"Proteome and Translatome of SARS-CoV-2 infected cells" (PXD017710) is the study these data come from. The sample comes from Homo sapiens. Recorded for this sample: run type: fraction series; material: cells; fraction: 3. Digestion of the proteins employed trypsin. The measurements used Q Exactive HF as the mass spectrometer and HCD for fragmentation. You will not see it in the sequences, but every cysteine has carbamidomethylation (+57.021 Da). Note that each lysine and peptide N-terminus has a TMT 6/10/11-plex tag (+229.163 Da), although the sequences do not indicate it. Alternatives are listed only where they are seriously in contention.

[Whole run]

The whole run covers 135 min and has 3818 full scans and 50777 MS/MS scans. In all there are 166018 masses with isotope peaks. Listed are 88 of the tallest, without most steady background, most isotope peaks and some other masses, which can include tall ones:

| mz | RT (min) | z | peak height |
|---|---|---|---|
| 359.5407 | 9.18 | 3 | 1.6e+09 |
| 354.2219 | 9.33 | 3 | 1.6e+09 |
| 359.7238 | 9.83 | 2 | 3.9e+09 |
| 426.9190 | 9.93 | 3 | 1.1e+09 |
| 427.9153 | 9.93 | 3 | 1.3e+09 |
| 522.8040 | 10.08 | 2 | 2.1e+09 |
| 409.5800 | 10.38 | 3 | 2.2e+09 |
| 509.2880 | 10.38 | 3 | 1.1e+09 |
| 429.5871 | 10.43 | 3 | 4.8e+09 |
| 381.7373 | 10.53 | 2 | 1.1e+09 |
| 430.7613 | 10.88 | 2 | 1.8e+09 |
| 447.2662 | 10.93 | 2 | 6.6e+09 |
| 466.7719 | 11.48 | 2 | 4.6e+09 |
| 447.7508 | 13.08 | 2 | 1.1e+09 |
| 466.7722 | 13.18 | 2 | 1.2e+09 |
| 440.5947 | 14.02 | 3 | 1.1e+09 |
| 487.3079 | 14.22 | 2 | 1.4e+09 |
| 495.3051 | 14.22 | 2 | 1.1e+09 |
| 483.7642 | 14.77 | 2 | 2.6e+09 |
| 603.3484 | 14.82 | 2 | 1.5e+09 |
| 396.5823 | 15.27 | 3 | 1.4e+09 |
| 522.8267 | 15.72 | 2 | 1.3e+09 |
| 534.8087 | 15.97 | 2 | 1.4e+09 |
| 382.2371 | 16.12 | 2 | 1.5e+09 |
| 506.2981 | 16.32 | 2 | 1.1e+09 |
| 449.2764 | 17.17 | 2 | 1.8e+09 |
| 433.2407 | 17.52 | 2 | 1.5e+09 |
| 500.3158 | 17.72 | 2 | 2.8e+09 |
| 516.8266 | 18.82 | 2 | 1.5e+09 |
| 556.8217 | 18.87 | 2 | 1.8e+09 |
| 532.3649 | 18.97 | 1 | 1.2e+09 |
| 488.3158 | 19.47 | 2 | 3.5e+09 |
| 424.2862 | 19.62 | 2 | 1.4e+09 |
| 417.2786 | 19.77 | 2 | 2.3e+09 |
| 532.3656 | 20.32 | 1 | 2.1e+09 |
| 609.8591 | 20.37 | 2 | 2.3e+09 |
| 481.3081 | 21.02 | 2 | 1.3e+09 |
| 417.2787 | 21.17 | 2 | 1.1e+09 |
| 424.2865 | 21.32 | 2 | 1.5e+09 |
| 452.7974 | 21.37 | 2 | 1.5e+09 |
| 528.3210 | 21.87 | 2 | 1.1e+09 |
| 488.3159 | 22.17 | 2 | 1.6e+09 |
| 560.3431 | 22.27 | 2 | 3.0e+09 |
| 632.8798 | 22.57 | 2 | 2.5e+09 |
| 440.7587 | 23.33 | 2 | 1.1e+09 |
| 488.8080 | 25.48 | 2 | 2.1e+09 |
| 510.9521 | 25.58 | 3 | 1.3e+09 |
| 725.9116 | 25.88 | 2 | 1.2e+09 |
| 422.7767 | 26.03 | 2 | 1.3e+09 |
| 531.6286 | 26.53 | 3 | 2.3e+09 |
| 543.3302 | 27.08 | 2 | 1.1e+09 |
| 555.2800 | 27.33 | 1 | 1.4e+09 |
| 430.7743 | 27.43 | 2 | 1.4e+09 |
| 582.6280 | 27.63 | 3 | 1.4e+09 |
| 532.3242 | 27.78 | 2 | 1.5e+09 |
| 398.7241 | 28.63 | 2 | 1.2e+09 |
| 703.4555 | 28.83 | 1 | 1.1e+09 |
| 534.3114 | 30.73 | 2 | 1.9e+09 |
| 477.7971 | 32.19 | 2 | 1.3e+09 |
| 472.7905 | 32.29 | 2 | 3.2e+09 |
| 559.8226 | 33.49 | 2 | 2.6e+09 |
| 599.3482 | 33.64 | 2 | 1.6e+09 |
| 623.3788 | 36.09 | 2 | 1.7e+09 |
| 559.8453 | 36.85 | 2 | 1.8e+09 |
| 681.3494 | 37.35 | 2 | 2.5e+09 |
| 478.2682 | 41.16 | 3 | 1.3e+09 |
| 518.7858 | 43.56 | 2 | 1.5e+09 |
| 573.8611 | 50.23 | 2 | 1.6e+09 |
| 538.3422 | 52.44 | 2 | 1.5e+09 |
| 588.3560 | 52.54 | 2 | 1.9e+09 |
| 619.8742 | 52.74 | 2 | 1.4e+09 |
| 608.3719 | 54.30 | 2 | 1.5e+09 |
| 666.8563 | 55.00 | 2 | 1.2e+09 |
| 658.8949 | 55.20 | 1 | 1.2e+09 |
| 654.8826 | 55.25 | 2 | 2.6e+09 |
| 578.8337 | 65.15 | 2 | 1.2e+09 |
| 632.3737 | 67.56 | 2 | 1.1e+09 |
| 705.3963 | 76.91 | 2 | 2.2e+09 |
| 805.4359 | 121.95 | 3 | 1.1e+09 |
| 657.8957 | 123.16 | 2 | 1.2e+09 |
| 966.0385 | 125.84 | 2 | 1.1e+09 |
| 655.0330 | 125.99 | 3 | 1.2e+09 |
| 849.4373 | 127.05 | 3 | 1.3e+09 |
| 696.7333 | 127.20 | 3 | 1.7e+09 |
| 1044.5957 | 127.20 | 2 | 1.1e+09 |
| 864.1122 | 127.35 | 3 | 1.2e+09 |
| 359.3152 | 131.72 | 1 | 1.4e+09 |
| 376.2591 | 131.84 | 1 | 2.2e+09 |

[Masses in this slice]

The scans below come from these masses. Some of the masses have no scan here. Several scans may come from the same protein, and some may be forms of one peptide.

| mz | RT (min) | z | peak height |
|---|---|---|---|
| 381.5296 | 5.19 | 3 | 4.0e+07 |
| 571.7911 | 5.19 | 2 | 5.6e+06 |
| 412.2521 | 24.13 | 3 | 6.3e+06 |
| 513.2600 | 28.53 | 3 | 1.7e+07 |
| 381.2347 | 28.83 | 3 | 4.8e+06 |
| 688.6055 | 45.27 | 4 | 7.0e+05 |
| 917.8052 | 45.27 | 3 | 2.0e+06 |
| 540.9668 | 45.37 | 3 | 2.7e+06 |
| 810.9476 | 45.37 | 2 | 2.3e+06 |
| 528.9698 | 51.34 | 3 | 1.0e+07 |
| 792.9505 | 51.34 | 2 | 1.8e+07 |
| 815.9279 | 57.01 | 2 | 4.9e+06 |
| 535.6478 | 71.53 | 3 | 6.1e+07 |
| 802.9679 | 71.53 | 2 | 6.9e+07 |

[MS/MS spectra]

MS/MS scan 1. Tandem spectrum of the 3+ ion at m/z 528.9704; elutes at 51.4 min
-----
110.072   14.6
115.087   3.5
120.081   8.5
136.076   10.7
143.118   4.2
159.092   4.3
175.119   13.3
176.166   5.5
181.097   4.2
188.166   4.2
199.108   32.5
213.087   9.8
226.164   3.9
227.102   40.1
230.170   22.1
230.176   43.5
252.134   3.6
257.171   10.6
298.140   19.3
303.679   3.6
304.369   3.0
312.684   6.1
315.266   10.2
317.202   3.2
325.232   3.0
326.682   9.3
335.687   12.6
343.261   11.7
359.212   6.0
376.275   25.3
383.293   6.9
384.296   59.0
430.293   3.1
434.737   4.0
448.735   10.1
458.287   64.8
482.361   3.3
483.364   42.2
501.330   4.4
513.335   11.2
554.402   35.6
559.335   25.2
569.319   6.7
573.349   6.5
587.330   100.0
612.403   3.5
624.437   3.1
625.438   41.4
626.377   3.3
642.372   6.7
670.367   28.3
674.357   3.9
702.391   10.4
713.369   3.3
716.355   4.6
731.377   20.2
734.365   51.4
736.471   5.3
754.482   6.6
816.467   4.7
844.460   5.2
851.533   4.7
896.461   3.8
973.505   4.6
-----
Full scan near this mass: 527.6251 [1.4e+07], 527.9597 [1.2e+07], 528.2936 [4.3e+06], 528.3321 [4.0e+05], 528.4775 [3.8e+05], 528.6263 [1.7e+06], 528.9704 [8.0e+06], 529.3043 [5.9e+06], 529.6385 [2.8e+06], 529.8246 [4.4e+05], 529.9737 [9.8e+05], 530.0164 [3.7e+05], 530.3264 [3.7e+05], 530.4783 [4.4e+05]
Candidate: ELDSGLEVHK
Match confidence: near certain, 99%
Peak annotations:
  376.275 y1
  513.335 y2
  257.171 y2 2+
  612.403 y3
  359.212 b1
  587.330 b3
  674.357 b4
  731.377 b5
  844.460 b6
  973.505 b7
  713.369 b5-H2O
  816.467 a6
  110.072 Imm-H
  230.170 cleaved tag

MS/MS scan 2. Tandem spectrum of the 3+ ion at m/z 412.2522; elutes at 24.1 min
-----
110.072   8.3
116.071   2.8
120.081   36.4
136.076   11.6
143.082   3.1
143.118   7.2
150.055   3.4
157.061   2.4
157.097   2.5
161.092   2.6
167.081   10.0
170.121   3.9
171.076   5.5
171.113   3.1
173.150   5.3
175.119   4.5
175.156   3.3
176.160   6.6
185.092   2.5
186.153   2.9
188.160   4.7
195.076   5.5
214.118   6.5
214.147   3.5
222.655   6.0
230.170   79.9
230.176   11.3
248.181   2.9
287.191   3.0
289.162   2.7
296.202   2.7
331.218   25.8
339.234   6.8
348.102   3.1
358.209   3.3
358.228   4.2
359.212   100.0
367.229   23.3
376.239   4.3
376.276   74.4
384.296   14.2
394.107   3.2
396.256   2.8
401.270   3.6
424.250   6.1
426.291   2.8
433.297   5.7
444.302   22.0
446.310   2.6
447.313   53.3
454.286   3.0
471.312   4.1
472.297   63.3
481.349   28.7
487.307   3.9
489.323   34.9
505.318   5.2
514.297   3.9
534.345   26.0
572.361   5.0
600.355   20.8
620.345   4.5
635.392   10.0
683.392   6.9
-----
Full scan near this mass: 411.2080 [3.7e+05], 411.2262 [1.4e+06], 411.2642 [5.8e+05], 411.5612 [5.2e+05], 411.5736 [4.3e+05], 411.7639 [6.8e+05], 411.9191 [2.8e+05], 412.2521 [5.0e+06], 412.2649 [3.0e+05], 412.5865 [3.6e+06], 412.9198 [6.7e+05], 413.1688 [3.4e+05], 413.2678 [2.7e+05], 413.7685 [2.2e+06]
Candidate: EIQTSAK
Match confidence: near certain, 99%
Peak annotations:
  376.276 y1
  447.313 y2
  534.345 y3
  635.392 y4
  359.212 b1
  472.297 b2
  600.355 b3
  454.286 b2-H2O
  683.392 b4-H2O
  331.218 a1
  444.302 a2
  572.361 a3
  230.170 cleaved tag

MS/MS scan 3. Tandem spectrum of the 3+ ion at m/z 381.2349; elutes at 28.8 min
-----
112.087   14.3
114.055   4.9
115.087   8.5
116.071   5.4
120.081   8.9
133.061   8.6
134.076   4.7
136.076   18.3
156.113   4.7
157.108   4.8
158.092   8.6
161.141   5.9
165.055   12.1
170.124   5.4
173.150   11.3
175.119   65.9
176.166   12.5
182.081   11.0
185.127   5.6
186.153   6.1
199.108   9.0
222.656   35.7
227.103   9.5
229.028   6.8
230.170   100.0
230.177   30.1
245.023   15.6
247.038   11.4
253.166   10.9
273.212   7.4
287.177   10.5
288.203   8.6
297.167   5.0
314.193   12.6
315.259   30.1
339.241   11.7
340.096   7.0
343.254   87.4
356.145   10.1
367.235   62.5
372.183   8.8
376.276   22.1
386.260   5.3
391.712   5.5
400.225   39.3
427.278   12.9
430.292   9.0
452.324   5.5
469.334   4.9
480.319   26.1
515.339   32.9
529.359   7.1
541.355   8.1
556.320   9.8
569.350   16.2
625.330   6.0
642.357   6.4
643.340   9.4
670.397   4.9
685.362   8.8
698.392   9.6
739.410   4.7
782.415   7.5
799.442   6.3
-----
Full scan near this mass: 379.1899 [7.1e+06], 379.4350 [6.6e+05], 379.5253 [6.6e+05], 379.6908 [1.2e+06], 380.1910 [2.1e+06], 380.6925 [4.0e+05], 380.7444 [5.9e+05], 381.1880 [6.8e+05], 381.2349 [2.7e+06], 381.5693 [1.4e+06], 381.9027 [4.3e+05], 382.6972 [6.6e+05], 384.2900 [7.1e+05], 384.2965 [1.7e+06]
Candidate: LPEEIRR
Match confidence: very likely, 95%
Peak annotations:
  175.119 y1
  222.656 y3 2+
  287.177 y4 2+
  799.442 y6
  400.225 y6 2+
  343.254 b1
  569.350 b3
  698.392 b4
  157.108 y1-H2O
  158.092 y1-NH3
  314.193 y2-NH3
  427.278 y3-NH3
  556.320 y4-NH3
  685.362 y5-NH3
  782.415 y6-NH3
  391.712 y6-NH3 2+
  315.259 a1
  541.355 a3
  670.397 a4
  356.145 int. PEE
  625.330 int. PEEIR
  112.087 Imm-R-NH3
  230.170 cleaved tag

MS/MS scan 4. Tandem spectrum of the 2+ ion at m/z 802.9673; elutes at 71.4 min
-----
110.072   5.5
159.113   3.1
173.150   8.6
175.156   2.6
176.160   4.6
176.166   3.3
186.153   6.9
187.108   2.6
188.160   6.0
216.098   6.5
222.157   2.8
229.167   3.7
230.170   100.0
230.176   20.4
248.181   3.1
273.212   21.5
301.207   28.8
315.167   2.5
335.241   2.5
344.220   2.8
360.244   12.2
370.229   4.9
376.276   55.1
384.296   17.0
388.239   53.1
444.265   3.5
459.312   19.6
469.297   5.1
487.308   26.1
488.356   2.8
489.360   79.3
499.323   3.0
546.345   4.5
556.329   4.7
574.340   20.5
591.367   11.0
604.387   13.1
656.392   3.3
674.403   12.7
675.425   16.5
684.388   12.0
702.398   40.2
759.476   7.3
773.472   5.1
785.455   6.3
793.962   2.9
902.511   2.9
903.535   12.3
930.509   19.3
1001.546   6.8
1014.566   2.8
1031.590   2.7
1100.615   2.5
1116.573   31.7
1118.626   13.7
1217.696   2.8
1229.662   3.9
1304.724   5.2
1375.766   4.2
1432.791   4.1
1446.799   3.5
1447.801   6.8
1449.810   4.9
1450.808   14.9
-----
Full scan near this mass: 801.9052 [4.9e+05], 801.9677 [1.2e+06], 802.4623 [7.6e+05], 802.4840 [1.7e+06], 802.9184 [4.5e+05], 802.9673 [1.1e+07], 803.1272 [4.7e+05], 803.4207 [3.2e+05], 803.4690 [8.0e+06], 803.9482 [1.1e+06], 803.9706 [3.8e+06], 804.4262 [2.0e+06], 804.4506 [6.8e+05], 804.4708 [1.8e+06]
Candidate: ASVSQVEADLK
Match confidence: near certain, 99%
Peak annotations:
  376.276 y1
  489.360 y2
  604.387 y3
  675.425 y4
  903.535 y6
  1031.590 y7
  1118.626 y8
  1217.696 y9
  1304.724 y10
  301.207 b1
  388.239 b2
  487.308 b3
  574.340 b4
  702.398 b5
  930.509 b7
  1001.546 b8
  1116.573 b9
  1229.662 b10
  1014.566 y7-NH3
  1100.615 y8-H2O
  370.229 b2-H2O
  469.297 b3-H2O
  556.329 b4-H2O
  684.388 b5-H2O
  273.212 a1
  360.244 a2
  459.312 a3
  546.345 a4
  674.403 a5
  902.511 a7
  793.962 p-H2O 2+
  159.113 int. SV-CO
  187.108 int. SV
  216.098 int. SQ
  315.167 int. VSQ
  230.170 cleaved tag

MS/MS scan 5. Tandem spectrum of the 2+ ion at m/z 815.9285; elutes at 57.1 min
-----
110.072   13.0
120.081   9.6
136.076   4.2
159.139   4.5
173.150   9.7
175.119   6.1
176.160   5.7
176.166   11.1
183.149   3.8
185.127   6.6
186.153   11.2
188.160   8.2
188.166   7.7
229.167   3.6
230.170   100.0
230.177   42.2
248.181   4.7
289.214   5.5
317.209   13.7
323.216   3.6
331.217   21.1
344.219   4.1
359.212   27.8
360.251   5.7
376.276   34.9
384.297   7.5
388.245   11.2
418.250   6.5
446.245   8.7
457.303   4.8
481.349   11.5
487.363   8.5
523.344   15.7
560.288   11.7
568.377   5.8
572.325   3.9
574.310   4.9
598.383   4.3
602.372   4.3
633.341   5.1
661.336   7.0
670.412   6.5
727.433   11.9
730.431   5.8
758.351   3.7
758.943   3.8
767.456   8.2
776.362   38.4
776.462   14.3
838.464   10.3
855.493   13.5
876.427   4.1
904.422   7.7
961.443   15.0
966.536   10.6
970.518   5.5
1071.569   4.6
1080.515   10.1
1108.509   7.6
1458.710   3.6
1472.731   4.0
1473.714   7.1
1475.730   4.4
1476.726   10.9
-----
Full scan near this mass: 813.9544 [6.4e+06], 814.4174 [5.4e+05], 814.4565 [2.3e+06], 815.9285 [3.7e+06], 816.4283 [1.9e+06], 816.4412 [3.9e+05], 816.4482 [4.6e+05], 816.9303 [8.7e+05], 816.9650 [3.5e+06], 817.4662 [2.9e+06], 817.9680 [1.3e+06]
Candidate: ESNTDQGFFK
Match confidence: near certain, 99%
Peak annotations:
  376.276 y1
  523.344 y2
  670.412 y3
  727.433 y4
  855.493 y5
  970.518 y6
  1071.569 y7
  359.212 b1
  446.245 b2
  560.288 b3
  661.336 b4
  776.362 b5
  904.422 b6
  961.443 b7
  1108.509 b8
  838.464 y5-NH3
  758.351 b5-H2O
  331.217 a1
  418.250 a2
  633.341 a4
  876.427 a6
  1080.515 a8
  120.081 Imm-F
  230.170 cleaved tag

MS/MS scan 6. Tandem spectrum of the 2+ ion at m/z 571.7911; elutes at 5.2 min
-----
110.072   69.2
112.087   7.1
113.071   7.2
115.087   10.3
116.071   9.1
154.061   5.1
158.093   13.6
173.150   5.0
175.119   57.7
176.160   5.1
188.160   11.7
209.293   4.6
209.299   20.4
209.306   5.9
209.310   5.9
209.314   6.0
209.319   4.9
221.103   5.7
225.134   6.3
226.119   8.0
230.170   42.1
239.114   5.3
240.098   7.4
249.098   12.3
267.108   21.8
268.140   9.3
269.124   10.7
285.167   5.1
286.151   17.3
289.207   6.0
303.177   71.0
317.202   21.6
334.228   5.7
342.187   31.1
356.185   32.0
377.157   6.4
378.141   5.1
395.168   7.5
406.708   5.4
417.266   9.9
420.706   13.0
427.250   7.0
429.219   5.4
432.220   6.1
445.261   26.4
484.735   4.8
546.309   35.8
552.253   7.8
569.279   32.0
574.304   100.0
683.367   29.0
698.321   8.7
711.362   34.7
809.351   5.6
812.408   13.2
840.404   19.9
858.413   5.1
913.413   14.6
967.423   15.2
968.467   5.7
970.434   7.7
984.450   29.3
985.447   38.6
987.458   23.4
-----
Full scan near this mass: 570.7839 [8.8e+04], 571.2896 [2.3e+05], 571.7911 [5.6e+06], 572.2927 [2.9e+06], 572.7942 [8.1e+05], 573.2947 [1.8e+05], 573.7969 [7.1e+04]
Candidate: SQEHEQR
Match confidence: near certain, 99%
Peak annotations:
  175.119 y1
  303.177 y2
  432.220 y3
  569.279 y4
  698.321 y5
  317.202 b1
  445.261 b2
  574.304 b3
  711.362 b4
  356.185 b4 2+
  840.404 b5
  420.706 b5 2+
  968.467 b6
  484.735 b6 2+
  158.093 y1-NH3
  285.167 y2-H2O
  286.151 y2-NH3
  552.253 y4-NH3
  809.351 y6-NH3
  427.250 b2-H2O
  289.207 a1
  417.266 a2
  546.309 a3
  683.367 a4
  812.408 a5
  239.114 int. EH-CO
  249.098 int. EH-H2O
  267.108 int. EH
  377.157 int. QEH-H2O
  395.168 int. QEH
  110.072 Imm-H
  112.087 Imm-R-NH3
  230.170 cleaved tag

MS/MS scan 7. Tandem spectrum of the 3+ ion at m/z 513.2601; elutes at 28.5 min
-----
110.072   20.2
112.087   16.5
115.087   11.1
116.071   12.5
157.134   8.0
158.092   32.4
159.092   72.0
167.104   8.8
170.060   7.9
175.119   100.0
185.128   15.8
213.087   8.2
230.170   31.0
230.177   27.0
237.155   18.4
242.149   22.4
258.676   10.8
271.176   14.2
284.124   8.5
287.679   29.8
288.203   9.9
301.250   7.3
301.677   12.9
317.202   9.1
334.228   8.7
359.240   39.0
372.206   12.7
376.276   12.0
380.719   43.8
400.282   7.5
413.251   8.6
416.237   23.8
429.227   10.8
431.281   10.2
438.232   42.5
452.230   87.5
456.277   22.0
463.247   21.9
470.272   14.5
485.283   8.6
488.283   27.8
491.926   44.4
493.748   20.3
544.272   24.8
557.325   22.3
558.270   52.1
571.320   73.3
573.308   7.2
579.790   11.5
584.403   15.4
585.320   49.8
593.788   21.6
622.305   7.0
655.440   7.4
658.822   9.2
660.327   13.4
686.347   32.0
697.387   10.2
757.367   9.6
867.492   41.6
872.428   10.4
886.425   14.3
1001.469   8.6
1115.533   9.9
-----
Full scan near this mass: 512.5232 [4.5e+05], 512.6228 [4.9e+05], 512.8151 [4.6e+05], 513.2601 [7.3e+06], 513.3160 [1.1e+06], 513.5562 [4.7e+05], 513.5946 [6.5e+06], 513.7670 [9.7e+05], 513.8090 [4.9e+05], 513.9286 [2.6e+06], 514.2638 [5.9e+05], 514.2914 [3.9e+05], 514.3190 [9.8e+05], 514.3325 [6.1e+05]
Candidate: SREWDM[Oxidation]EALR
Match confidence: near certain, 99%
Peak annotations:
  175.119 y1
  288.203 y2
  359.240 y3
  488.283 y4
  317.202 b1
  237.155 b2 2+
  301.677 b3 2+
  452.230 b5 2+
  158.092 y1-NH3
  271.176 y2-NH3
  470.272 y4-H2O
  571.320 y5-CH4SO
  686.347 y6-CH4SO
  872.428 y7-CH4SO
  1001.469 y8-CH4SO
  456.277 b2-NH3
  585.320 b3-NH3
  886.425 b5-NH3
  1115.533 b7-CH4SO
  491.926 p-CH4SO 3+
  112.087 Imm-R-NH3
  159.092 Imm-W
  230.170 cleaved tag

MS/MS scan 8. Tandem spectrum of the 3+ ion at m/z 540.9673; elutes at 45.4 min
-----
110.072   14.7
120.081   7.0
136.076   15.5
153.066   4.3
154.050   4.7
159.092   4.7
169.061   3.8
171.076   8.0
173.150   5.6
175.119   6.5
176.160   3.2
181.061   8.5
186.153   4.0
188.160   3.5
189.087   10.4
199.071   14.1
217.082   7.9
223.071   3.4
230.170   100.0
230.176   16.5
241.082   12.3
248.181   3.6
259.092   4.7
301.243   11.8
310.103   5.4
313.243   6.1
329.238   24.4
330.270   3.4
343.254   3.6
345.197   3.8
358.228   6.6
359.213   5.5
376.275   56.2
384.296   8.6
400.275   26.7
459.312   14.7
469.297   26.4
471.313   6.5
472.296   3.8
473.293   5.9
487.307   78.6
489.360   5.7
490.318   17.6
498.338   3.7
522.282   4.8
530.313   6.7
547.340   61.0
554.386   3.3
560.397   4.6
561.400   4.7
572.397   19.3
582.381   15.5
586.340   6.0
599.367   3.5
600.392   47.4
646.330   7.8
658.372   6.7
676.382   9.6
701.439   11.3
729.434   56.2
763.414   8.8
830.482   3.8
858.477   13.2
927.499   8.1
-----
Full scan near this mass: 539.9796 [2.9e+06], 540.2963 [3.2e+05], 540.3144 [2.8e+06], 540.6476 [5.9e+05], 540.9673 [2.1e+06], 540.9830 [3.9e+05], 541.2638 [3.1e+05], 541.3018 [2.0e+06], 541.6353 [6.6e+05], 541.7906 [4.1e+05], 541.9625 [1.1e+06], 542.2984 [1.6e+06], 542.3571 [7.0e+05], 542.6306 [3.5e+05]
Candidate: VASLEESEGNK
Match confidence: near certain, 99%
Peak annotations:
  376.275 y1
  490.318 y2
  547.340 y3
  676.382 y4
  763.414 y5
  329.238 b1
  400.275 b2
  487.307 b3
  600.392 b4
  729.434 b5
  858.477 b6
  473.293 y2-NH3
  530.313 y3-NH3
  658.372 y4-H2O
  469.297 b3-H2O
  582.381 b4-H2O
  927.499 b7-H2O
  301.243 a1
  459.312 a3
  572.397 a4
  701.439 a5
  830.482 a6
  189.087 int. ES-CO
  199.071 int. ES-H2O
  217.082 int. ES
  241.082 int. EE-H2O
  259.092 int. EE
  230.170 cleaved tag

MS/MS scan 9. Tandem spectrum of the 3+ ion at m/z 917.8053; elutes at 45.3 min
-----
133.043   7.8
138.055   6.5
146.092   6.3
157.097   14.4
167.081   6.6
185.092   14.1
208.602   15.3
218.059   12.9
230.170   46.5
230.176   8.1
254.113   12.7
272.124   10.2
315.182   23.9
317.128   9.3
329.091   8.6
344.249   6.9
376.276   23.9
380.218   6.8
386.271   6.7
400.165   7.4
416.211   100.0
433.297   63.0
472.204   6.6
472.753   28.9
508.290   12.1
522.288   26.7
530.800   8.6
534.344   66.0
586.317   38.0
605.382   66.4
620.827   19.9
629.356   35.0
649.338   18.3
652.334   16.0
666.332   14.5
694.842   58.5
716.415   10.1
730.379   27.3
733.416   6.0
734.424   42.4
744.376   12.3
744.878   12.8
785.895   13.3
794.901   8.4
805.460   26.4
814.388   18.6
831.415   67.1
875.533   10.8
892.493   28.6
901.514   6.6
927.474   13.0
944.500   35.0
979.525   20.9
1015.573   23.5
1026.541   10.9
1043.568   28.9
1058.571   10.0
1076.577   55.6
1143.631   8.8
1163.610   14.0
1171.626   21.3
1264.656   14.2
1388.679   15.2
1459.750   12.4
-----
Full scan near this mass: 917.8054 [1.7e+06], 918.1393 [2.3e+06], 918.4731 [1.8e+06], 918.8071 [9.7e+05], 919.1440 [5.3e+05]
Candidate: RQDSDLVQCGVTSPSSAEATGK
Match confidence: near certain, 99%
Peak annotations:
  376.276 y1
  433.297 y2
  534.344 y3
  605.382 y4
  734.424 y5
  805.460 y6
  892.493 y7
  979.525 y8
  1076.577 y9
  1163.610 y10
  1264.656 y11
  386.271 b1
  629.356 b3
  315.182 b3 2+
  831.415 b5
  416.211 b5 2+
  944.500 b6
  472.753 b6 2+
  1043.568 b7
  522.288 b7 2+
  1171.626 b8
  586.317 b8 2+
  666.332 b9 2+
  1388.679 b10
  694.842 b10 2+
  744.376 b11 2+
  794.901 b12 2+
  716.415 y5-H2O
  1058.571 y9-H2O
  814.388 b5-NH3
  927.474 b6-NH3
  1026.541 b7-NH3
  785.895 b12-H2O 2+
  1015.573 a7
  1143.631 a8
  157.097 int. GV
  167.081 int. SP-H2O
  185.092 int. SP
  218.059 int. CG
  254.113 int. SPS-H2O
  272.124 int. SPS
  317.128 int. CGV
  472.204 int. PSSAE
  133.043 Imm-C(cam)
  230.170 cleaved tag
  744.878 b11 2+ iso1

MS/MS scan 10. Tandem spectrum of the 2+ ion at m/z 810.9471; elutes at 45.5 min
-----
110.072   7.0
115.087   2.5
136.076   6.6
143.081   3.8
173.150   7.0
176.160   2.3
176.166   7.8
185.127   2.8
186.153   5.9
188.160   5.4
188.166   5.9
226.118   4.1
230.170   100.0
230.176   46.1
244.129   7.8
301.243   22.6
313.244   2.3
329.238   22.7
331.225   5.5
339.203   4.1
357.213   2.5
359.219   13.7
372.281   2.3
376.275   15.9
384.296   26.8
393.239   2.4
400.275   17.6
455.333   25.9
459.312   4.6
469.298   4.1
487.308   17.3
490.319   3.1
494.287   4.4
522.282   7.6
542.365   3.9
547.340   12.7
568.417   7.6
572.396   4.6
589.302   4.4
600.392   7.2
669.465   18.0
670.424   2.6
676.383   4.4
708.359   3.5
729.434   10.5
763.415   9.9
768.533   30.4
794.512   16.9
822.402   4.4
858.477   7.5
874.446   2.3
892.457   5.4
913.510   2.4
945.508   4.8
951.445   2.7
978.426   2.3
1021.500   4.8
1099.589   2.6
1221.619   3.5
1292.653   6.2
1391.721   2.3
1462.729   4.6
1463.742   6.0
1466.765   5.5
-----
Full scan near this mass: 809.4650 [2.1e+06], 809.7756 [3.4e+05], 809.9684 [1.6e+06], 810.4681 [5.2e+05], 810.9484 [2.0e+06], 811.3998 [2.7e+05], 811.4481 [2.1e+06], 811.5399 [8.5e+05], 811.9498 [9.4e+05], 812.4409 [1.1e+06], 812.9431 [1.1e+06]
Same neutral mass as scan 8, at another charge and at about the same time. The peaks in common include scan 8's b4, b5, b6, y1, y2, y3, y4 and y5.
Candidate: VASLEESEGNK
Match confidence: near certain, 99%
Peak annotations:
  376.275 y1
  490.319 y2
  547.340 y3
  676.383 y4
  763.415 y5
  892.457 y6
  1021.500 y7
  1221.619 y9
  1292.653 y10
  329.238 b1
  400.275 b2
  487.308 b3
  600.392 b4
  729.434 b5
  858.477 b6
  945.508 b7
  874.446 y6-H2O
  469.298 b3-H2O
  301.243 a1
  372.281 a2
  459.312 a3
  572.396 a4
  230.170 cleaved tag

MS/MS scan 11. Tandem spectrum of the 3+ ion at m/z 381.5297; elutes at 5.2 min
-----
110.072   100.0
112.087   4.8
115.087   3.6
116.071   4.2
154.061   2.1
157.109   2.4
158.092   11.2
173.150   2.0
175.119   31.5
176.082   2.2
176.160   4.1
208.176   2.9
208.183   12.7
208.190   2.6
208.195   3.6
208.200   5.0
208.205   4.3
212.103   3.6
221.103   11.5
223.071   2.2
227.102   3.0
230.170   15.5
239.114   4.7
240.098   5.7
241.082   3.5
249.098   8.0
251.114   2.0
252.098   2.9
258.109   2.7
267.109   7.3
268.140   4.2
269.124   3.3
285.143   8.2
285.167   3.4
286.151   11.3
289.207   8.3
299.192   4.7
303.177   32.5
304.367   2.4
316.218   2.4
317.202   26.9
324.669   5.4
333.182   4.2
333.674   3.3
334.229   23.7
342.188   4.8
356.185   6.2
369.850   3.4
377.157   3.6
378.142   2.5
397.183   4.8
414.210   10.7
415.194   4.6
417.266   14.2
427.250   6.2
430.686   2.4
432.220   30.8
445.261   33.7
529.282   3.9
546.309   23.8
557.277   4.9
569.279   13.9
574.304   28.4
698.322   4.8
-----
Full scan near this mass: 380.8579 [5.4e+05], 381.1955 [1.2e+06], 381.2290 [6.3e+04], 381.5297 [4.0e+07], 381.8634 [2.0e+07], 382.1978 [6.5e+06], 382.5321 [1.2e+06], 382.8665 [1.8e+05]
Same neutral mass as scan 6, in a different charge state and at about the same time. Shared peaks include scan 6's b2, b3, b4 2+, y1, y2, y3, y4 and y5.
Candidate: SQEHEQR
Match confidence: near certain, 99%
Peak annotations:
  175.119 y1
  303.177 y2
  432.220 y3
  569.279 y4
  285.143 y4 2+
  698.322 y5
  317.202 b1
  445.261 b2
  574.304 b3
  356.185 b4 2+
  157.109 y1-H2O
  158.092 y1-NH3
  285.167 y2-H2O
  286.151 y2-NH3
  414.210 y3-H2O
  415.194 y3-NH3
  427.250 b2-H2O
  557.277 b3-NH3
  289.207 a1
  417.266 a2
  546.309 a3
  239.114 int. EH-CO
  240.098 int. QE-H2O
  249.098 int. EH-H2O
  258.109 int. QE
  267.109 int. EH
  110.072 Imm-H
  112.087 Imm-R-NH3
  230.170 cleaved tag

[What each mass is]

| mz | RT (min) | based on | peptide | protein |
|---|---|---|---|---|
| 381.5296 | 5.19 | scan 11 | SQEHEQR | CKAP4 |
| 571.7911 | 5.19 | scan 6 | SQEHEQR | CKAP4 |
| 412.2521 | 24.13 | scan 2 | EIQTSAK | CKAP4 |
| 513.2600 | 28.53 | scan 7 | SREWDM[Oxidation]EALR | CKAP4 |
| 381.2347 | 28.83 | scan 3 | LPEEIRR | CKAP4 (or a close relative) |
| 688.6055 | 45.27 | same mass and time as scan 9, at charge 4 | RQDSDLVQCGVTSPSSAEATGK | CBX8 |
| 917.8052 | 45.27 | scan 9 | RQDSDLVQCGVTSPSSAEATGK | CBX8 |
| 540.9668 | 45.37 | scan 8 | VASLEESEGNK | CKAP4 |
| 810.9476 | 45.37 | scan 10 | VASLEESEGNK | CKAP4 |
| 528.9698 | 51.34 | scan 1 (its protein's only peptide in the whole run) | ELDSGLEVHK | KCTD3 (rests on one peptide) |
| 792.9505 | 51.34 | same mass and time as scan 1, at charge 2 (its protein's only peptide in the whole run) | ELDSGLEVHK | KCTD3 (rests on one peptide) |
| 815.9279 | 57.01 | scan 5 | ESNTDQGFFK | CBX8 |
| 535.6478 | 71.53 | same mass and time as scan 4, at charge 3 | ASVSQVEADLK | CKAP4 |
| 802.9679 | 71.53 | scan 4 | ASVSQVEADLK | CKAP4 |

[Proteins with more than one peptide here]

- Scans 2, 3, 4, 6, 7, 8, 10 and 11: 6 peptides of Cytoskeleton-associated protein 4 (CKAP4, Q07065). These scans cover residues 273-283, 295-311, 366-372, 441-447 and 541-551 of its 602 residues. 1 of the peptides could also come from a close relative.
- Scans 5 and 9: 2 peptides of Chromobox protein homolog 8 (CBX8, Q9HC52). These scans cover residues 253-274 and 377-386 of its 389 residues.